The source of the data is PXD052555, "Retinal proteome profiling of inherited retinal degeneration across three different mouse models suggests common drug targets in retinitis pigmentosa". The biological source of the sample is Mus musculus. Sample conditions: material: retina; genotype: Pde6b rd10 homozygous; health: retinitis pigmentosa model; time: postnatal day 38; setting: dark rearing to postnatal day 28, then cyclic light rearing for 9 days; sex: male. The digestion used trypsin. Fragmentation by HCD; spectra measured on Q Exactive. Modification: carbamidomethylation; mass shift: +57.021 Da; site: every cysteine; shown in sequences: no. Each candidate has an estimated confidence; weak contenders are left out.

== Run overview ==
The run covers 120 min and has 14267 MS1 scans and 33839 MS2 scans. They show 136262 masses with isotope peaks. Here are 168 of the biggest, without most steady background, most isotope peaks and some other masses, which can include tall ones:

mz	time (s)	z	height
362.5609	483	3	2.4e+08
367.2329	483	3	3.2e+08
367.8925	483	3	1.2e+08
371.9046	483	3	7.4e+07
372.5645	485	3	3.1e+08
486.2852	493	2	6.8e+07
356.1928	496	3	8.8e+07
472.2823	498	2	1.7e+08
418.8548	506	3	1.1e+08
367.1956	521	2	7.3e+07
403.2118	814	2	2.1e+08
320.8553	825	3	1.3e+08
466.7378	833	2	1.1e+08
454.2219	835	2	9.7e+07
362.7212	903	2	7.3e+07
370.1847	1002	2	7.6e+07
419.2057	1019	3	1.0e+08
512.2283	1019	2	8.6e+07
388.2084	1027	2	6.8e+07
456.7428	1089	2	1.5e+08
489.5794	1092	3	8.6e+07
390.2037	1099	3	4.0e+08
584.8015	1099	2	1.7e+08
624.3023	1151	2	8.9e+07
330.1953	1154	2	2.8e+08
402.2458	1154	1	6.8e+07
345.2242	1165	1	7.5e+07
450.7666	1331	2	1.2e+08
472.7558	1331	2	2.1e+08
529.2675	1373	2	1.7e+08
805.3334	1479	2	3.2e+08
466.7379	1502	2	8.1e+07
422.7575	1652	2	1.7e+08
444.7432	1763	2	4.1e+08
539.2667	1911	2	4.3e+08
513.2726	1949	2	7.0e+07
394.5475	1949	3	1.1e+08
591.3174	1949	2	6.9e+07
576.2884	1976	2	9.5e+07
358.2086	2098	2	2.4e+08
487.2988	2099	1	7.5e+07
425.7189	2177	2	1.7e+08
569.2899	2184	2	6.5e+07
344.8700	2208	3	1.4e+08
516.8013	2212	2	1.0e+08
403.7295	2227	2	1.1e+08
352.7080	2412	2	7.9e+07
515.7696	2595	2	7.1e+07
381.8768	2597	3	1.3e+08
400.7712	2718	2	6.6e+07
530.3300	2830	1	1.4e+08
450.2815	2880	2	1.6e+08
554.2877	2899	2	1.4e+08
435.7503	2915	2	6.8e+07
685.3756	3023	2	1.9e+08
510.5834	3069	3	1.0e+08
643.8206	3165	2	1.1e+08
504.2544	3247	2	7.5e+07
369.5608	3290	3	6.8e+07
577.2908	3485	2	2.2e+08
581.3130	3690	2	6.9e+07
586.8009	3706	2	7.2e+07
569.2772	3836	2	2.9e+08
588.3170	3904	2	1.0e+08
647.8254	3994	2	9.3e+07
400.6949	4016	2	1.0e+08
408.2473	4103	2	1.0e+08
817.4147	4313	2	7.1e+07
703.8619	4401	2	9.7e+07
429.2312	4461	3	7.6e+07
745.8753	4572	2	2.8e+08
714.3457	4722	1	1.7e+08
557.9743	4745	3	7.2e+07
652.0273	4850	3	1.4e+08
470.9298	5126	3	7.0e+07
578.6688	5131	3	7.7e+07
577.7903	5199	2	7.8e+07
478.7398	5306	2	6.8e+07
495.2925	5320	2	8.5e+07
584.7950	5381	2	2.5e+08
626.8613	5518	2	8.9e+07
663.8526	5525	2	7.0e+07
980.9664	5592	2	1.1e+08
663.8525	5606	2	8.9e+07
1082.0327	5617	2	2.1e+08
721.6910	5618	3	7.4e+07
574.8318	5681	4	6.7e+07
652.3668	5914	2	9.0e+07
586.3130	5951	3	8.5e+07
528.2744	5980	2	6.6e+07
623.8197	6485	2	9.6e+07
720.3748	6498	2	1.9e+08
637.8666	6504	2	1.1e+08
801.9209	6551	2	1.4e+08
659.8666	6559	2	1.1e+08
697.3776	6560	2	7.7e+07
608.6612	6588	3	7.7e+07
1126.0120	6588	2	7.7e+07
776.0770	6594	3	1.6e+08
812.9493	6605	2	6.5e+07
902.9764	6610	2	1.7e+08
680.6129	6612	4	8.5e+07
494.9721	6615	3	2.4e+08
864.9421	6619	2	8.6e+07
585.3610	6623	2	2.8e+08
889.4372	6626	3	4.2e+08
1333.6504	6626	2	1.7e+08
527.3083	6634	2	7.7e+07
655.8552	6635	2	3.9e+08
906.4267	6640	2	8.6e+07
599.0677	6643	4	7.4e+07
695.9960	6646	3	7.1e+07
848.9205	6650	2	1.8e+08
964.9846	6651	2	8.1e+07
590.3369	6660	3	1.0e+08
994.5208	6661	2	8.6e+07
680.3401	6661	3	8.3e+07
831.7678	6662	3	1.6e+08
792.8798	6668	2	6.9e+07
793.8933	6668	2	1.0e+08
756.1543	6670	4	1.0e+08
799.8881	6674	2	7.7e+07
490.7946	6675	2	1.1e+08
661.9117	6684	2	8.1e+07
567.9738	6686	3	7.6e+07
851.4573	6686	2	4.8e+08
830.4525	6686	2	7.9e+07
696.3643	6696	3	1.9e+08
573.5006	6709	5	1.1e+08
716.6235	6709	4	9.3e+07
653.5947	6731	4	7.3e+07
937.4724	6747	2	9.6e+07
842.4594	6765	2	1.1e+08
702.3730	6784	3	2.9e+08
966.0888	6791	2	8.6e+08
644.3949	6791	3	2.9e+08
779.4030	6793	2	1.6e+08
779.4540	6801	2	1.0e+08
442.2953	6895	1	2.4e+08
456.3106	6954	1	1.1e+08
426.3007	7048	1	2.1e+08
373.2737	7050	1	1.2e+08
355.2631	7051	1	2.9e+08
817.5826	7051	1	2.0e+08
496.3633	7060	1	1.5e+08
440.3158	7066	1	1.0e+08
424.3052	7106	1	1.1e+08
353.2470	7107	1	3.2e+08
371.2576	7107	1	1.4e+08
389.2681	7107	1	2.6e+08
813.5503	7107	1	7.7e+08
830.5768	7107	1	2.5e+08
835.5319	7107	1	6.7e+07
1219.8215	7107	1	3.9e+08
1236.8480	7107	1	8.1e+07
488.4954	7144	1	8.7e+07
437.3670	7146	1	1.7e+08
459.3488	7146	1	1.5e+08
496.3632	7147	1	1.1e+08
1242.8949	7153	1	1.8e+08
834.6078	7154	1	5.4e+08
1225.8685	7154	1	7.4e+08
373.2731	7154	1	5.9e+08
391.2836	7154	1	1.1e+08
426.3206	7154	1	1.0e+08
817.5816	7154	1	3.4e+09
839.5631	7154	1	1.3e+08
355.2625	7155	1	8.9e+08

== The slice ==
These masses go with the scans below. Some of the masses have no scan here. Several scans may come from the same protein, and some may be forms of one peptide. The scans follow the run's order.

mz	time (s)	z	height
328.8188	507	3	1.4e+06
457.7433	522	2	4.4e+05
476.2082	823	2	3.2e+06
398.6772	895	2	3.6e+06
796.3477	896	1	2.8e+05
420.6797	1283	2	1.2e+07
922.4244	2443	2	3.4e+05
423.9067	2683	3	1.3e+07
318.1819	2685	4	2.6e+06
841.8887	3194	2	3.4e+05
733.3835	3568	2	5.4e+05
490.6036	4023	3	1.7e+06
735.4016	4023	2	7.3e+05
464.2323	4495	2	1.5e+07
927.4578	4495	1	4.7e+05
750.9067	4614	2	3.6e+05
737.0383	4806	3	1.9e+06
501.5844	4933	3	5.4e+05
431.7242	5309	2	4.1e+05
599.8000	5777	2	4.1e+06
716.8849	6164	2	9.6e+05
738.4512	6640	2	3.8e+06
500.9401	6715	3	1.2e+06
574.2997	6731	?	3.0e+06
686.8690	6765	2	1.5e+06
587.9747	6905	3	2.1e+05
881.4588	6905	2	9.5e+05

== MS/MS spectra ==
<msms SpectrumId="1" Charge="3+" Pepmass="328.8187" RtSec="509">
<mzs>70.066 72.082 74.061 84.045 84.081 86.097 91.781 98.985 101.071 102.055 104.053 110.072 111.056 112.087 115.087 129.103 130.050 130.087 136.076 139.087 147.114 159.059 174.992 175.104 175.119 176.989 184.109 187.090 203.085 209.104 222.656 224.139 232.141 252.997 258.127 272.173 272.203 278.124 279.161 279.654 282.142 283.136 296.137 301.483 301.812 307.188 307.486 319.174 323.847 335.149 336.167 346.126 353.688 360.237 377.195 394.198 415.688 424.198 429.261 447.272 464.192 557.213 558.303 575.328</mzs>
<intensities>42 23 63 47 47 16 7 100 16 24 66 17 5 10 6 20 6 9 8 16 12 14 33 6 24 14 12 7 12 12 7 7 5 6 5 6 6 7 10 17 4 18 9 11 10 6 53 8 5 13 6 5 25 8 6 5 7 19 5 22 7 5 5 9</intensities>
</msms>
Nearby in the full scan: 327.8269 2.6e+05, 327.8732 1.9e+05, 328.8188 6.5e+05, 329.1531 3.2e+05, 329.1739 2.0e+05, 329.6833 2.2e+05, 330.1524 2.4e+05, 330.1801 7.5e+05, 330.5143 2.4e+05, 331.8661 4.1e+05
ID: M(+15.99)MMQSGRK - tentative / MM(+15.99)MQSGRK - doubtful / MMM(+15.99)QSGRK - doubtful
The fragments leave the site open.
Source protein: ADP/ATP translocase 1 (Slc25a4, P48962) (or a close relative)
Interpreted peaks for the leading candidate:
mz,ion
147.11,y1
74.06,y1++
360.24,y3
447.27,y4
224.14,y4++
575.33,y5
353.69,y6++
129.10,y1-H2O
130.09,y1-NH3
429.26,y4-H2O
558.30,y5-NH3
279.16,y5-H2O++
279.65,y5-NH3++
346.13,b3-CH4SO
307.49,parent-CH4SO+++
84.05,imm. Q-NH3
84.08,imm. K-NH3
101.07,imm. Q
104.05,imm. M
112.09,imm. R-NH3

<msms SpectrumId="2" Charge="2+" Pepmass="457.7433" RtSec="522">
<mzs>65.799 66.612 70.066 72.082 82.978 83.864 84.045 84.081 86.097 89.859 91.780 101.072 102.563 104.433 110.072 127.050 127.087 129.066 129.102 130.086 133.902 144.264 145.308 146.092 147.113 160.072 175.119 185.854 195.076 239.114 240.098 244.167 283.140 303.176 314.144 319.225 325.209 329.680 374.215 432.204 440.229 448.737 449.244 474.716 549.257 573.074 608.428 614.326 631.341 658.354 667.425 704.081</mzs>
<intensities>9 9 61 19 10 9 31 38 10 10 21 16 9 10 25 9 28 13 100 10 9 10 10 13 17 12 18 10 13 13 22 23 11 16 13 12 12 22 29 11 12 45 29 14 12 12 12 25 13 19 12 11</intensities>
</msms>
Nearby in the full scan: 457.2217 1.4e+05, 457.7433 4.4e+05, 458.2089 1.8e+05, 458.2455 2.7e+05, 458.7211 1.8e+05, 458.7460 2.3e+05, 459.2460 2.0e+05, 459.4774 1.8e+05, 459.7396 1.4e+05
ID: QQGQVAGAR - confident
Source protein: Protein bassoon (Bsn, O88737)
Interpreted peaks:
mz,ion
175.12,y1
303.18,y3
374.22,y4
658.35,y7
329.68,y7++
314.14,b3
239.11,b2-H2O
240.10,b2-NH3
101.07,a1
448.74,parent-H2O++
72.08,imm. V
84.05,imm. Q-NH3

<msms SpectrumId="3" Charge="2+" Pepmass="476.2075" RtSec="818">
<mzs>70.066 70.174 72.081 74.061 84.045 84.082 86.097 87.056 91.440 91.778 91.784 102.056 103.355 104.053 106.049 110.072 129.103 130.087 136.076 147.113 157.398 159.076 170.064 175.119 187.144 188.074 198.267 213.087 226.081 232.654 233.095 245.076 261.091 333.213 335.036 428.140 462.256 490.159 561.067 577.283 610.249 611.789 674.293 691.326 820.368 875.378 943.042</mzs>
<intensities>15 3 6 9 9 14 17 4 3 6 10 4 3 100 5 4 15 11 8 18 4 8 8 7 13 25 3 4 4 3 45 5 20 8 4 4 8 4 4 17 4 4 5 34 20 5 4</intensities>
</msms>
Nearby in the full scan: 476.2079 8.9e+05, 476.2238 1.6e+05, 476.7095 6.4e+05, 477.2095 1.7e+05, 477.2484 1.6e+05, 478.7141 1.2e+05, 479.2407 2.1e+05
ID: MENDESVK - confident
Source protein: Myelin expression factor 2 (Myef2, Q8C854)
Interpreted peaks:
mz,ion
147.11,y1
333.21,y3
462.26,y4
577.28,y5
691.33,y6
820.37,y7
261.09,b2
490.16,b4
129.10,y1-H2O
130.09,y1-NH3
674.29,y6-NH3
233.10,a2
245.08,int DE
72.08,imm. V
84.05,imm. E-H2O
84.08,imm. K-NH3
87.06,imm. N
102.06,imm. E
104.05,imm. M

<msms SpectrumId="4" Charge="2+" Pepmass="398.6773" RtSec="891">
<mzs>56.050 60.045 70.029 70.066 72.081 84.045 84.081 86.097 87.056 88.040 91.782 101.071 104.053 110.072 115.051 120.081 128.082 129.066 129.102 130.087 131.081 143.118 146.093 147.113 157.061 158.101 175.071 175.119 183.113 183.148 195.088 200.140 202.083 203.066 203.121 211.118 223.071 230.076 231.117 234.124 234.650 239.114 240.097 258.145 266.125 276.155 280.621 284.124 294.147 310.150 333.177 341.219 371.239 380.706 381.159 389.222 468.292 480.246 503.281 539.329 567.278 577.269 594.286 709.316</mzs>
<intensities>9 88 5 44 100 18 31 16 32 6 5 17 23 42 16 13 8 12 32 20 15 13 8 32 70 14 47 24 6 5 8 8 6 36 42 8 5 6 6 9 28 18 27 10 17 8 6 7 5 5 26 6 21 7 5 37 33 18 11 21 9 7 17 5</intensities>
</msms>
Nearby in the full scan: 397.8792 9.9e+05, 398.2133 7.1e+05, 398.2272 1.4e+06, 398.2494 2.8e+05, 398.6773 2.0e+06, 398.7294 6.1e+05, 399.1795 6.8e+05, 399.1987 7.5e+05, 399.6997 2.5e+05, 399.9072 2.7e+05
ID: SDNFGEK - confident
Source protein: Calretinin (Calb2, Q08331)
Interpreted peaks:
mz,ion
147.11,y1
276.16,y2
333.18,y3
480.25,y4
594.29,y5
709.32,y6
203.07,b2
129.10,y1-H2O
130.09,y1-NH3
258.15,y2-H2O
577.27,y5-NH3
60.05,a1
175.07,a2
84.05,imm. E-H2O
84.08,imm. K-NH3
87.06,imm. N
88.04,imm. D
120.08,imm. F

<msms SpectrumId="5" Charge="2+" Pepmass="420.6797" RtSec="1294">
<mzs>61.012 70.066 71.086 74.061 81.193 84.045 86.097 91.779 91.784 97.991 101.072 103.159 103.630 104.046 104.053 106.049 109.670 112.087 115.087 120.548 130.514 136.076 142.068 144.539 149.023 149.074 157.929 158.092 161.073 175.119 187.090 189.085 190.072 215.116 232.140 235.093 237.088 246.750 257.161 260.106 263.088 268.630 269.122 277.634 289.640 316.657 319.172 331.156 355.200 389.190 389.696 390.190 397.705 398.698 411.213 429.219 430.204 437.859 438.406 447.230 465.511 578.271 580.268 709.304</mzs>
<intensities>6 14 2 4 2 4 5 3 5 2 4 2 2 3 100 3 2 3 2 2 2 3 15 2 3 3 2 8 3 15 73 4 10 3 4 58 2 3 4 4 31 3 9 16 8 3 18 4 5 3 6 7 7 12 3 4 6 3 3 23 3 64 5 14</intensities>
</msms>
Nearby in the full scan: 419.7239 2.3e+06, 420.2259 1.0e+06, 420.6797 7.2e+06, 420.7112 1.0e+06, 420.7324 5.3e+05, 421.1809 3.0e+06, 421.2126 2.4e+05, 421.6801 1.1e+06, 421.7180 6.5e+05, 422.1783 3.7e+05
ID: MMMQSGR - confident
Source protein: ADP/ATP translocase 1 (Slc25a4, P48962) (or a close relative)
Interpreted peaks:
mz,ion
175.12,y1
232.14,y2
319.17,y3
447.23,y4
578.27,y5
289.64,y5++
709.30,y6
263.09,b2
158.09,y1-NH3
215.12,y2-NH3
429.22,y4-H2O
430.20,y4-NH3
235.09,a2
260.11,int MQ
84.05,imm. Q-NH3
101.07,imm. Q
104.05,imm. M
112.09,imm. R-NH3

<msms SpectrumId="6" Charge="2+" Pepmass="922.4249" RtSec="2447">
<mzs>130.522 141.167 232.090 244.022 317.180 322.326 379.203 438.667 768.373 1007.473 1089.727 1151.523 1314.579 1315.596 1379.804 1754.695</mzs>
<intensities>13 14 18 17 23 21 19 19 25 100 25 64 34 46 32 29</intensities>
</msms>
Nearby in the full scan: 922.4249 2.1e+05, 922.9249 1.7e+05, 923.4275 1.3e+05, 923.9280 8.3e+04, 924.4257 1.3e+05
ID: SSGLGQYGSPSGQTSSSTR - tentative
Source protein: Hornerin (Hrnr, Q8VHD8), a common contaminant, if the peptide is right
Interpreted peaks:
mz,ion
1007.47,y10
1151.52,y12
1314.58,y13
232.09,b3

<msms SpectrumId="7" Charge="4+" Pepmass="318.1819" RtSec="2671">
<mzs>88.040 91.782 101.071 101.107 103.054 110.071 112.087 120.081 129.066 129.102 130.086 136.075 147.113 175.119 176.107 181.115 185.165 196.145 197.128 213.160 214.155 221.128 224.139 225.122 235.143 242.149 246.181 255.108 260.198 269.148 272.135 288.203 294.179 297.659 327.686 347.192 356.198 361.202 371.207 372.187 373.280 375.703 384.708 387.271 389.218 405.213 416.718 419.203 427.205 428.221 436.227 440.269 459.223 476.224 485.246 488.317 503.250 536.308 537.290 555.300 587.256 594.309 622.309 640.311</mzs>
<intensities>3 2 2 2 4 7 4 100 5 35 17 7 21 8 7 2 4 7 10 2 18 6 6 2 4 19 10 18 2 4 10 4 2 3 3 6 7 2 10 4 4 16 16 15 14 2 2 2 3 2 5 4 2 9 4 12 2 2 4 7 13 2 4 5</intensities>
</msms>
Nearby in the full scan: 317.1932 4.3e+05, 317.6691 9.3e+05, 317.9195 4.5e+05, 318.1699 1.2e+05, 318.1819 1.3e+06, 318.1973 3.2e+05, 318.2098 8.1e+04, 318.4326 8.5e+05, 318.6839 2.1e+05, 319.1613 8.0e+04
ID: QIFLGGVDRHK - confident
Source protein: ADP/ATP translocase 1 (Slc25a4, P48962)
Interpreted peaks:
mz,ion
147.11,y1
440.27,y3
555.30,y4
327.69,y5++
356.20,y6++
384.71,y7++
221.13,y8++++
242.15,b2
389.22,b3
129.10,y1-H2O
130.09,y1-NH3
537.29,y4-H2O
269.15,y4-H2O++
347.19,y6-H2O++
375.70,y7-H2O++
224.14,b2-H2O
225.12,b2-NH3
371.21,b3-H2O
372.19,b3-NH3
101.07,a1
214.16,a2
272.14,int DR
428.22,int GVDR
88.04,imm. D
101.11,imm. K
110.07,imm. H
112.09,imm. R-NH3
120.08,imm. F

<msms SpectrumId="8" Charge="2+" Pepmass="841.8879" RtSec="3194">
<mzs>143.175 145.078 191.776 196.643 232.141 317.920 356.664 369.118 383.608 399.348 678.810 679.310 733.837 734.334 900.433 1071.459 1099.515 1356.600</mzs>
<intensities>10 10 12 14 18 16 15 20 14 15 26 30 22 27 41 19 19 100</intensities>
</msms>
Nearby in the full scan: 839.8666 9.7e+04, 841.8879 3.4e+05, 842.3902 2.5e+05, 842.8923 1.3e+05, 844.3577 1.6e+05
ID: none found

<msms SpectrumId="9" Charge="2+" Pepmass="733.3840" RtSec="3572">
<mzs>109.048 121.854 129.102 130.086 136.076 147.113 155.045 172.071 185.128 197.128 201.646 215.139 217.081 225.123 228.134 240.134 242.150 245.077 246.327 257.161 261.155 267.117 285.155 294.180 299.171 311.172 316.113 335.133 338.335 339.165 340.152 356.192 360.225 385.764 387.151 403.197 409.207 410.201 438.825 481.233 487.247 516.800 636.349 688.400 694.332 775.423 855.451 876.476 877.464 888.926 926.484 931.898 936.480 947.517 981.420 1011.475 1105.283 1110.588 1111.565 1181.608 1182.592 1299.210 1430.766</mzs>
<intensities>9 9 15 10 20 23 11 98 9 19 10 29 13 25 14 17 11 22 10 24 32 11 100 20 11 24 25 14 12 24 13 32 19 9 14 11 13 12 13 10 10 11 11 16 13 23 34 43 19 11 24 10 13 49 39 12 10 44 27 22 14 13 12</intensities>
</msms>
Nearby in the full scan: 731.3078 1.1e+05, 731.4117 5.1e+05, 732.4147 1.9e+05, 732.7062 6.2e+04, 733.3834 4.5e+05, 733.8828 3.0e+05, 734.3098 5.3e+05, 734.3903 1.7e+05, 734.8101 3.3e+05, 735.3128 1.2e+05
ID: GNLAYATSTGGIVNK - confident
Source protein: Isoaspartyl peptidase/L-asparaginase (Asrgl1, Q8C0M9)
Interpreted peaks:
mz,ion
147.11,y1
261.16,y2
360.23,y3
688.40,y7
775.42,y8
876.48,y9
947.52,y10
1110.59,y11
1181.61,y12
172.07,b2
285.16,b3
356.19,b4
129.10,y1-H2O
130.09,y1-NH3
155.05,b2-NH3
339.17,b4-NH3
257.16,a3
185.13,int LA
228.13,int NL
299.17,int NLA
136.08,imm. Y

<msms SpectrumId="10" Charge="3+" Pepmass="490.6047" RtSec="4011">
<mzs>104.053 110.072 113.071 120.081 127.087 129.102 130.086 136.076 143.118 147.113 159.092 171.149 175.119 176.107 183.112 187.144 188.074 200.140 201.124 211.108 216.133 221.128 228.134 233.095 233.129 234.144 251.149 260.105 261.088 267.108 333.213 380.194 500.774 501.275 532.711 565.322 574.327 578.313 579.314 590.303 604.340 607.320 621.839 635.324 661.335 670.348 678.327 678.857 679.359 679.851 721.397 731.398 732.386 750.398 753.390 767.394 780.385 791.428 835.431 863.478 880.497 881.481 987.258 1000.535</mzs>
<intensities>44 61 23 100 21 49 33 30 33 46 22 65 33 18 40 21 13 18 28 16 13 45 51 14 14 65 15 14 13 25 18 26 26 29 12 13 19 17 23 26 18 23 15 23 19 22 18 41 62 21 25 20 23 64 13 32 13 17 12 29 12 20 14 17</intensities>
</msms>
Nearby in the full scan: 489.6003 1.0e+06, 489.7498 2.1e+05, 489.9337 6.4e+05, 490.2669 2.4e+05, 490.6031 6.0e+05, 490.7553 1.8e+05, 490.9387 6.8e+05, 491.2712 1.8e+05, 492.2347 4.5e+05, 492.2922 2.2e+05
ID: LNLEHIATSSAVSK - confident
Source protein: Vacuolar protein sorting-associated protein 35 (Vps35, Q9EQH3)
Interpreted peaks:
mz,ion
147.11,y1
234.14,y2
333.21,y3
578.31,y6
679.36,y7
750.40,y8
863.48,y9
1000.54,y10
500.77,y10++
621.84,y12++
678.86,y13++
228.13,b2
607.32,b5
129.10,y1-H2O
130.09,y1-NH3
216.13,y2-H2O
732.39,y8-H2O
670.35,y13-NH3++
211.11,b2-NH3
200.14,a2
380.19,int LEH
110.07,imm. H
501.28,y10++ 13C

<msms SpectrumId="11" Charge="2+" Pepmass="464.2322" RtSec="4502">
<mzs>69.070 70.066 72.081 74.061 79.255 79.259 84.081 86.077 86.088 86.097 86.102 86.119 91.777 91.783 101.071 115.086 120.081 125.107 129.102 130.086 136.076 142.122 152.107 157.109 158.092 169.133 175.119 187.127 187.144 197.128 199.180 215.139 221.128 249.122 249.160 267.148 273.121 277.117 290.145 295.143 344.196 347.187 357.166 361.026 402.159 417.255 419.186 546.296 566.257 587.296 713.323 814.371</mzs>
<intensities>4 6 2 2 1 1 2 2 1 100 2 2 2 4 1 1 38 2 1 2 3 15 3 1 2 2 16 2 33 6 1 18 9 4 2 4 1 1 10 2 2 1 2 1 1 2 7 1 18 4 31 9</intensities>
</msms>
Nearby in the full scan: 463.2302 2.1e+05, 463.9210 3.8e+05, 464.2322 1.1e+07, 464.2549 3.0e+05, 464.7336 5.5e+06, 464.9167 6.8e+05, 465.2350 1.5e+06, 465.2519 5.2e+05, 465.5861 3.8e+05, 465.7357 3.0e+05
ID: ITFFEDR - confident
Source protein: Gamma-crystallin C (Crygc, Q61597) (or a close relative)
Interpreted peaks:
mz,ion
175.12,y1
290.15,y2
419.19,y3
566.26,y4
713.32,y5
357.17,y5++
814.37,y6
215.14,b2
157.11,y1-H2O
158.09,y1-NH3
273.12,y2-NH3
402.16,y3-NH3
197.13,b2-H2O
344.20,b3-H2O
187.14,a2
221.13,int TF-CO
249.12,int TF
267.15,int FF-CO
277.12,int FE
295.14,int FF
74.06,imm. T
86.10,imm. L/I
120.08,imm. F

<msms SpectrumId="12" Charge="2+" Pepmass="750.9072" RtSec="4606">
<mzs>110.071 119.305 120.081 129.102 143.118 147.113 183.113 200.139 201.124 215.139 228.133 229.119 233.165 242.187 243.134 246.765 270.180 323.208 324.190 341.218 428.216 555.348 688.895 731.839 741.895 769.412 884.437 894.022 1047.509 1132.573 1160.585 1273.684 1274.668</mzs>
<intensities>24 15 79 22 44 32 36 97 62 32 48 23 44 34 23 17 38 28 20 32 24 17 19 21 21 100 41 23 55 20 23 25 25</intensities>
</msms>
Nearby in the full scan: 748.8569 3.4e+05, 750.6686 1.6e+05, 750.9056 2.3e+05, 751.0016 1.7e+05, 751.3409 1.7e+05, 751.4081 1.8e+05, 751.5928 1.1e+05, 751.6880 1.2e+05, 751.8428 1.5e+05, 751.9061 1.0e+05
ID: QVLLYDPQVNSPK - confident
Source protein: Cullin-5 (Cul5, Q9D5V5)
Interpreted peaks:
mz,ion
147.11,y1
769.41,y7
884.44,y8
1047.51,y9
1160.59,y10
1273.68,y11
228.13,b2
341.22,b3
129.10,y1-H2O
428.22,y4-NH3
323.21,b3-H2O
324.19,b3-NH3
200.14,a2
741.90,parent-H2O++

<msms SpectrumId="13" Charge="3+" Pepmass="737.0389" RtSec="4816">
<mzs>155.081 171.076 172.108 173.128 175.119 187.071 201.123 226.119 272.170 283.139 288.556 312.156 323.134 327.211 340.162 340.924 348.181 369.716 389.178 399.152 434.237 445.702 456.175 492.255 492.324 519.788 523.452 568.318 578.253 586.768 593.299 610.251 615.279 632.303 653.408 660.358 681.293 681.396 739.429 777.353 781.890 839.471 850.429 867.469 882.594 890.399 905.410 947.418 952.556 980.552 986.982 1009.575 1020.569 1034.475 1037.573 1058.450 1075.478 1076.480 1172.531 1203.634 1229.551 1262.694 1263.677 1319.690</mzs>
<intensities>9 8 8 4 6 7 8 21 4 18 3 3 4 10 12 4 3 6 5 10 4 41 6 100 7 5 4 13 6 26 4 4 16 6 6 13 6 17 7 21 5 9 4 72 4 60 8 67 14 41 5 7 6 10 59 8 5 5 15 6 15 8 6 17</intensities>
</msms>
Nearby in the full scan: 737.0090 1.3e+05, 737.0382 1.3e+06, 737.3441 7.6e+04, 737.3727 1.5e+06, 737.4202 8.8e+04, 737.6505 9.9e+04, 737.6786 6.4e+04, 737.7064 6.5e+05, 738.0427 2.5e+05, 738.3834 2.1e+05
ID: unknown

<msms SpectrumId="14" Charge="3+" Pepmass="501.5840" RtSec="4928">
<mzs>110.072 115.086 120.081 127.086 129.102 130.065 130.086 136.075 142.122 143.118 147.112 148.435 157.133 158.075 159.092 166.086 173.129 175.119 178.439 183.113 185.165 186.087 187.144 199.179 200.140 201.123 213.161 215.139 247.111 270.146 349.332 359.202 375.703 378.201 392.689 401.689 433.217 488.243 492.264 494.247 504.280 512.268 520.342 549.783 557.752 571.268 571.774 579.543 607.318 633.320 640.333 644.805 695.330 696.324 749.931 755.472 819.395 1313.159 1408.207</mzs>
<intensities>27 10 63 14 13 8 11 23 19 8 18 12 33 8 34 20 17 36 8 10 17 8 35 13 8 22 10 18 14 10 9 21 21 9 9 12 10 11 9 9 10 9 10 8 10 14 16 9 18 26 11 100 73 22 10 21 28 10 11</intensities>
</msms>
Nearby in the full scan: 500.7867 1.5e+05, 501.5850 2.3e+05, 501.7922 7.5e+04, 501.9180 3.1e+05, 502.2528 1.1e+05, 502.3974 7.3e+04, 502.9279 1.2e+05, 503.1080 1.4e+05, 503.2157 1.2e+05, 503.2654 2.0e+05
Against scan 11, this peptide measures about 575.28 Da heavier. Shared peaks include that scan's b2 and y1. Moved by the same mass, divided by the ion's charge: scan 11's y5++ to 644.81 (y10++ here).
ID: ITFFEDRSFQGR - confident
Source protein: Gamma-crystallin C (Crygc, Q61597) (or a close relative)
Interpreted peaks:
mz,ion
175.12,y1
375.70,y6++
433.22,y7++
571.27,y9++
644.81,y10++
695.33,y11++
215.14,b2
187.14,a2
120.08,imm. F
571.77,y9++ 13C

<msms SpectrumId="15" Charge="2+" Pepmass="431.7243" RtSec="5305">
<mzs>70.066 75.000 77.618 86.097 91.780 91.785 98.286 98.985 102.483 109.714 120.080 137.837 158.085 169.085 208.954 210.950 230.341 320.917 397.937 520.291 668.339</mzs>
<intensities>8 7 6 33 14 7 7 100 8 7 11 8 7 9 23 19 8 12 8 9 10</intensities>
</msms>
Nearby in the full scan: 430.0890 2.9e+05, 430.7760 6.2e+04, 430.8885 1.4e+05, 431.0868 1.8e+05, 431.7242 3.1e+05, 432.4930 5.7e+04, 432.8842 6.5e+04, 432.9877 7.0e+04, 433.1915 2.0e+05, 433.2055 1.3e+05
ID: DLNPFTR - tentative
Source protein: Threonylcarbamoyl-AMP synthase (Yrdc, Q3U5F4), if the peptide is right
Interpreted peaks:
mz,ion
520.29,y4
70.07,imm. P
86.10,imm. L/I
120.08,imm. F

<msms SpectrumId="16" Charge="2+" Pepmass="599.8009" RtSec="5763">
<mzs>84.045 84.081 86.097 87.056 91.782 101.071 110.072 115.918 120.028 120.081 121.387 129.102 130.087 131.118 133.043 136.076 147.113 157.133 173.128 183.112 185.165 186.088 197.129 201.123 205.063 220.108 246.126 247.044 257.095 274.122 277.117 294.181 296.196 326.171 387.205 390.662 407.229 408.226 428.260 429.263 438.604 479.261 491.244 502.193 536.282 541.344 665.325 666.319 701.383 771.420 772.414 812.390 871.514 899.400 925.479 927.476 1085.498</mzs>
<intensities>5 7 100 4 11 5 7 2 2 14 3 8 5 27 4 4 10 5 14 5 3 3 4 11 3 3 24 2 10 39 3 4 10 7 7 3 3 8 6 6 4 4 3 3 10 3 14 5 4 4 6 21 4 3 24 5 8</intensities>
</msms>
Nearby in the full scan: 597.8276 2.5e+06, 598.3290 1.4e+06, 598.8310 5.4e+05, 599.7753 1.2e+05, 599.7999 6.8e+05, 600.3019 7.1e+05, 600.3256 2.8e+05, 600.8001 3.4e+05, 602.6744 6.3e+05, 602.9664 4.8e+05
ID: ICLFEGANFK - confident
Source protein: Beta-crystallin B1 (Crybb1, Q9WVJ5)
Interpreted peaks:
mz,ion
147.11,y1
294.18,y2
408.23,y3
479.26,y4
536.28,y5
665.33,y6
812.39,y7
925.48,y8
1085.50,y9
274.12,b2
387.21,b3
129.10,y1-H2O
130.09,y1-NH3
246.13,a2
186.09,int AN
277.12,int FE
84.05,imm. E-H2O
84.08,imm. K-NH3
86.10,imm. L/I
87.06,imm. N
120.08,imm. F
133.04,imm. C(cam)

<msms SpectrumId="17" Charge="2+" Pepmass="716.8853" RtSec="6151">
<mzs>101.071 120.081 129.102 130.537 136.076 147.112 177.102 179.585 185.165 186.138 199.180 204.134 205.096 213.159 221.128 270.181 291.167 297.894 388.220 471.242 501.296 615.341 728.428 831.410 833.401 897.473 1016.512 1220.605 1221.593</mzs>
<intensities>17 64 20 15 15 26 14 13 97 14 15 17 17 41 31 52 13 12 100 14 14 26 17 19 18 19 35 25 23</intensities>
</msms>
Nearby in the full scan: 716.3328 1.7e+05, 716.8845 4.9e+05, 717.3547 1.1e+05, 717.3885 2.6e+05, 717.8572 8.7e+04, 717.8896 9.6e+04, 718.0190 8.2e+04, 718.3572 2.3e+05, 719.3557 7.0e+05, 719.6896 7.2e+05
ID: VLGFCQLNLPSGK - confident
Source protein: Sodium/potassium-transporting ATPase subunit alpha-2 (Atp1a2, Q6PIE5)
Interpreted peaks:
mz,ion
147.11,y1
204.13,y2
291.17,y3
388.22,y4
501.30,y5
615.34,y6
728.43,y7
1016.51,y9
1220.61,y11
213.16,b2
270.18,b3
129.10,y1-H2O
185.17,a2
177.10,int GF-CO
205.10,int GF
101.07,imm. Q
120.08,imm. F

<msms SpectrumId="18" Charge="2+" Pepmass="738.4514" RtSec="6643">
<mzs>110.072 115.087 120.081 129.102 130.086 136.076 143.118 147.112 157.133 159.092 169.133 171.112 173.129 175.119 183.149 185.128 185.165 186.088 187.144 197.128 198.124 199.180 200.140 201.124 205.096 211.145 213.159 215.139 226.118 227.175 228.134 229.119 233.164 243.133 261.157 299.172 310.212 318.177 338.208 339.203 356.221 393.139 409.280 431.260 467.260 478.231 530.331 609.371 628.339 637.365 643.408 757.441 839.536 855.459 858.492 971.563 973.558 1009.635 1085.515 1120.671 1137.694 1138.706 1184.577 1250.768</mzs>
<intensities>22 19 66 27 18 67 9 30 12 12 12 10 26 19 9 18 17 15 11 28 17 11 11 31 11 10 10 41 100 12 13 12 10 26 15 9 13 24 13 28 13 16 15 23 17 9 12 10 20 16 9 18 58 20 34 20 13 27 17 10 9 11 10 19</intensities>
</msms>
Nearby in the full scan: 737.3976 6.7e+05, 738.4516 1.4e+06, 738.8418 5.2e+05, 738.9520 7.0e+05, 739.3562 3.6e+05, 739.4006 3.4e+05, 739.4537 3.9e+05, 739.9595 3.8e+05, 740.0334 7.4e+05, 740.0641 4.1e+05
ID: PQLQGIPVLVLGNK - confident
Source protein: ADP-ribosylation factor-like protein 8B (Arl8b, Q9CQW2) (or a close relative)
Interpreted peaks:
mz,ion
147.11,y1
261.16,y2
318.18,y3
431.26,y4
530.33,y5
643.41,y6
839.54,y8
1009.64,y10
1137.69,y11
1250.77,y12
226.12,b2
339.20,b3
467.26,b4
637.37,b6
129.10,y1-H2O
130.09,y1-NH3
1120.67,y11-NH3
198.12,a2
609.37,a6
299.17,int LQG
310.21,int IPV
409.28,int PVLV
1138.71,y11 13C

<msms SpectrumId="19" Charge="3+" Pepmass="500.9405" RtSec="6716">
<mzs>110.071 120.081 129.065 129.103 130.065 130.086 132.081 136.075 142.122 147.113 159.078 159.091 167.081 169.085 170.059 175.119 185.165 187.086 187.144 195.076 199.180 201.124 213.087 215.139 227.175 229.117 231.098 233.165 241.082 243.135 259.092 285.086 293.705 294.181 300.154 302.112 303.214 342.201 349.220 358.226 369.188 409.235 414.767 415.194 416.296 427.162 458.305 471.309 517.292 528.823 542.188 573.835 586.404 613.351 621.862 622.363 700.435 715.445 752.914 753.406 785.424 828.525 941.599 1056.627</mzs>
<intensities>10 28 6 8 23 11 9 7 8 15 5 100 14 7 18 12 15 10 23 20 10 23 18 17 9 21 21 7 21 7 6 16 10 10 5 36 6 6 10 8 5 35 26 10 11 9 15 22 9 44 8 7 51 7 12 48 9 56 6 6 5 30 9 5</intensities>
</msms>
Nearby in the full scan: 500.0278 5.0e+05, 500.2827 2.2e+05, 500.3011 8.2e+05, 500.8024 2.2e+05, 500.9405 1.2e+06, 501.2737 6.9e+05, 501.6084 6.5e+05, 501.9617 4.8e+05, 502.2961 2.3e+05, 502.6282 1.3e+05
ID: EEWDIIEGLIRK - confident
Source protein: 2,4-dienoyl-CoA reductase [(3E)-enoyl-CoA-producing], mitochondrial (Decr1, Q9CQ62)
Interpreted peaks:
mz,ion
147.11,y1
303.21,y2
416.30,y3
586.40,y5
293.71,y5++
715.45,y6
358.23,y6++
828.53,y7
414.77,y7++
471.31,y8++
1056.63,y9
528.82,y9++
621.86,y10++
259.09,b2
129.10,y1-H2O
130.09,y1-NH3
349.22,y6-H2O++
613.35,y10-NH3++
241.08,b2-H2O
427.16,b3-H2O
542.19,b4-H2O
231.10,a2
199.18,int II-CO
201.12,int DI-CO
215.14,int IE-CO
227.18,int II
229.12,int DI
243.14,int IE
300.15,int IEG
302.11,int WD
342.20,int DII
415.19,int WDI
159.09,imm. W

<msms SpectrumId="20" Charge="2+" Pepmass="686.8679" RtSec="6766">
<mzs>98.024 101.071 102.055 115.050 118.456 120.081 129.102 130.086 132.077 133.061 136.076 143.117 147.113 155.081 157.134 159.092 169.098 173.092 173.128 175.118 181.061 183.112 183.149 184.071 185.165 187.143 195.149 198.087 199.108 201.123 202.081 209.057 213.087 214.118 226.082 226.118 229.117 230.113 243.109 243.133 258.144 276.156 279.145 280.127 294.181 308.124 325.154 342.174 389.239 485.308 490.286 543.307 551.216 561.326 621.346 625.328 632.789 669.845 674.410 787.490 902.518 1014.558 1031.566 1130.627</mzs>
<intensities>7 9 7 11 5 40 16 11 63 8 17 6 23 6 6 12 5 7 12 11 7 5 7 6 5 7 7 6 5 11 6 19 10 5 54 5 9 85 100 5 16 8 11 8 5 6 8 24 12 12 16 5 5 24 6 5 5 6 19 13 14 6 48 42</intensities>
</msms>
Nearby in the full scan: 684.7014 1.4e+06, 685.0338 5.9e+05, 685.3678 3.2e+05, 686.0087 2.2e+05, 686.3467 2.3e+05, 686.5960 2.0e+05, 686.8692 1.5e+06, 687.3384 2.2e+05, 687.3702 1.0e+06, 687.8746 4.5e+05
ID: NQVEDLLATLEK - confident
Source protein: Nicastrin (Ncstn, P57716)
Interpreted peaks:
mz,ion
147.11,y1
276.16,y2
389.24,y3
490.29,y4
561.33,y5
674.41,y6
787.49,y7
902.52,y8
1031.57,y9
1130.63,y10
243.11,b2
342.17,b3
129.10,y1-H2O
130.09,y1-NH3
258.14,y2-H2O
543.31,y5-H2O
226.08,b2-NH3
325.15,b3-NH3
155.08,int AT-H2O
173.09,int AT
201.12,int VE-CO
229.12,int VE
243.13,int LE
101.07,imm. Q
102.06,imm. E

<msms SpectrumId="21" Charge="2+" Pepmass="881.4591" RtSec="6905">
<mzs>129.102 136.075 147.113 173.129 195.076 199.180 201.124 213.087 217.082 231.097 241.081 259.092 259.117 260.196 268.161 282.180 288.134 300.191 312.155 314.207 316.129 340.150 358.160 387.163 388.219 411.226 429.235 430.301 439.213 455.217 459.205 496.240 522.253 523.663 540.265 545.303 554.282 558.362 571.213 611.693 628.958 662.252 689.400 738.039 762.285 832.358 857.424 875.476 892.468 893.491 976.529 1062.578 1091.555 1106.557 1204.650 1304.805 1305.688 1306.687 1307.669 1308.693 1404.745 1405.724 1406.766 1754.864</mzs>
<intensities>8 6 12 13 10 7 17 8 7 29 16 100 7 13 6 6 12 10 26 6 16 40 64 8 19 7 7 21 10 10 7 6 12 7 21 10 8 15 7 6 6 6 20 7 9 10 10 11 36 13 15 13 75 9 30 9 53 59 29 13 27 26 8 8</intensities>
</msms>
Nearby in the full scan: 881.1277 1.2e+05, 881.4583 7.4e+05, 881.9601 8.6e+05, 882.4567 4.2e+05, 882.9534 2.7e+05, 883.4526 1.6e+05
ID: EEVVTIDTWMQGLLK - confident
Source protein: Glutathione S-transferase P 1 (Gstp1, P19157) (or a close relative)
Interpreted peaks:
mz,ion
147.11,y1
260.20,y2
430.30,y4
558.36,y5
689.40,y6
875.48,y7
976.53,y8
1091.56,y9
1204.65,y10
1305.69,y11
1404.75,y12
259.09,b2
358.16,b3
129.10,y1-H2O
241.08,b2-H2O
340.15,b3-H2O
439.21,b4-H2O
540.27,b5-H2O
231.10,a2
173.13,int VT-CO
201.12,int VT
217.08,int DT
282.18,int VVT-H2O
288.13,int TW
300.19,int VVT
314.21,int VTI
429.24,int EVVT
1306.69,y11 13C

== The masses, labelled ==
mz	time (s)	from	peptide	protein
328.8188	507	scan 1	M(+15.99)MMQSGRK (site uncertain)	Slc25a4 (or a close relative)
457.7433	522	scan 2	QQGQVAGAR	Bsn
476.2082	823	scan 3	MENDESVK	Myef2
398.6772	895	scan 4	SDNFGEK	Calb2
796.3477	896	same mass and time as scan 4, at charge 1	SDNFGEK	Calb2
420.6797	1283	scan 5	MMMQSGR	Slc25a4 (or a close relative)
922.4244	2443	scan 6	SSGLGQYGSPSGQTSSSTR (uncertain)	Hrnr, a contaminant, if the peptide is right
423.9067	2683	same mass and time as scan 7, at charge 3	QIFLGGVDRHK	Slc25a4
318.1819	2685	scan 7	QIFLGGVDRHK	Slc25a4
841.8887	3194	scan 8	unlabelled	-
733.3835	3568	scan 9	GNLAYATSTGGIVNK	Asrgl1
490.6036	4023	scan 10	LNLEHIATSSAVSK	Vps35
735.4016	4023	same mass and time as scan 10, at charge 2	LNLEHIATSSAVSK	Vps35
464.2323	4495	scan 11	ITFFEDR	Crygc (or a close relative)
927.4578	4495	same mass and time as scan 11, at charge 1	ITFFEDR	Crygc (or a close relative)
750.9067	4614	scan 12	QVLLYDPQVNSPK	Cul5
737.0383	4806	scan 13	unlabelled	-
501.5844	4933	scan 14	ITFFEDRSFQGR	Crygc (or a close relative)
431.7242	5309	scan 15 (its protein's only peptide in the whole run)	DLNPFTR (uncertain)	Yrdc, if the peptide is right (rests on one peptide)
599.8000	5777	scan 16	ICLFEGANFK	Crybb1
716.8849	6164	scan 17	VLGFCQLNLPSGK	Atp1a2
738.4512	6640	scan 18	PQLQGIPVLVLGNK	Arl8b (or a close relative)
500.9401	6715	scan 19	EEWDIIEGLIRK	Decr1
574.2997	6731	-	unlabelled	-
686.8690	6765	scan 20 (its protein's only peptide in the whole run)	NQVEDLLATLEK	Ncstn (rests on one peptide)
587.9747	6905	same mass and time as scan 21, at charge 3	EEVVTIDTWMQGLLK	Gstp1 (or a close relative)
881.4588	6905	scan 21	EEVVTIDTWMQGLLK	Gstp1 (or a close relative)

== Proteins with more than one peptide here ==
- Scans 1, 5 and 7: 3 peptides of ADP/ATP translocase 1 (Slc25a4, P48962). These scans cover residues 97-107 and 238-245 of its 298 residues. 2 of the peptides could also come from a close relative.
- Scans 11 and 14: 2 peptides of Gamma-crystallin C (Crygc, Q61597). These scans cover residues 4-15 of its 174 residues. Each could also come from a close relative.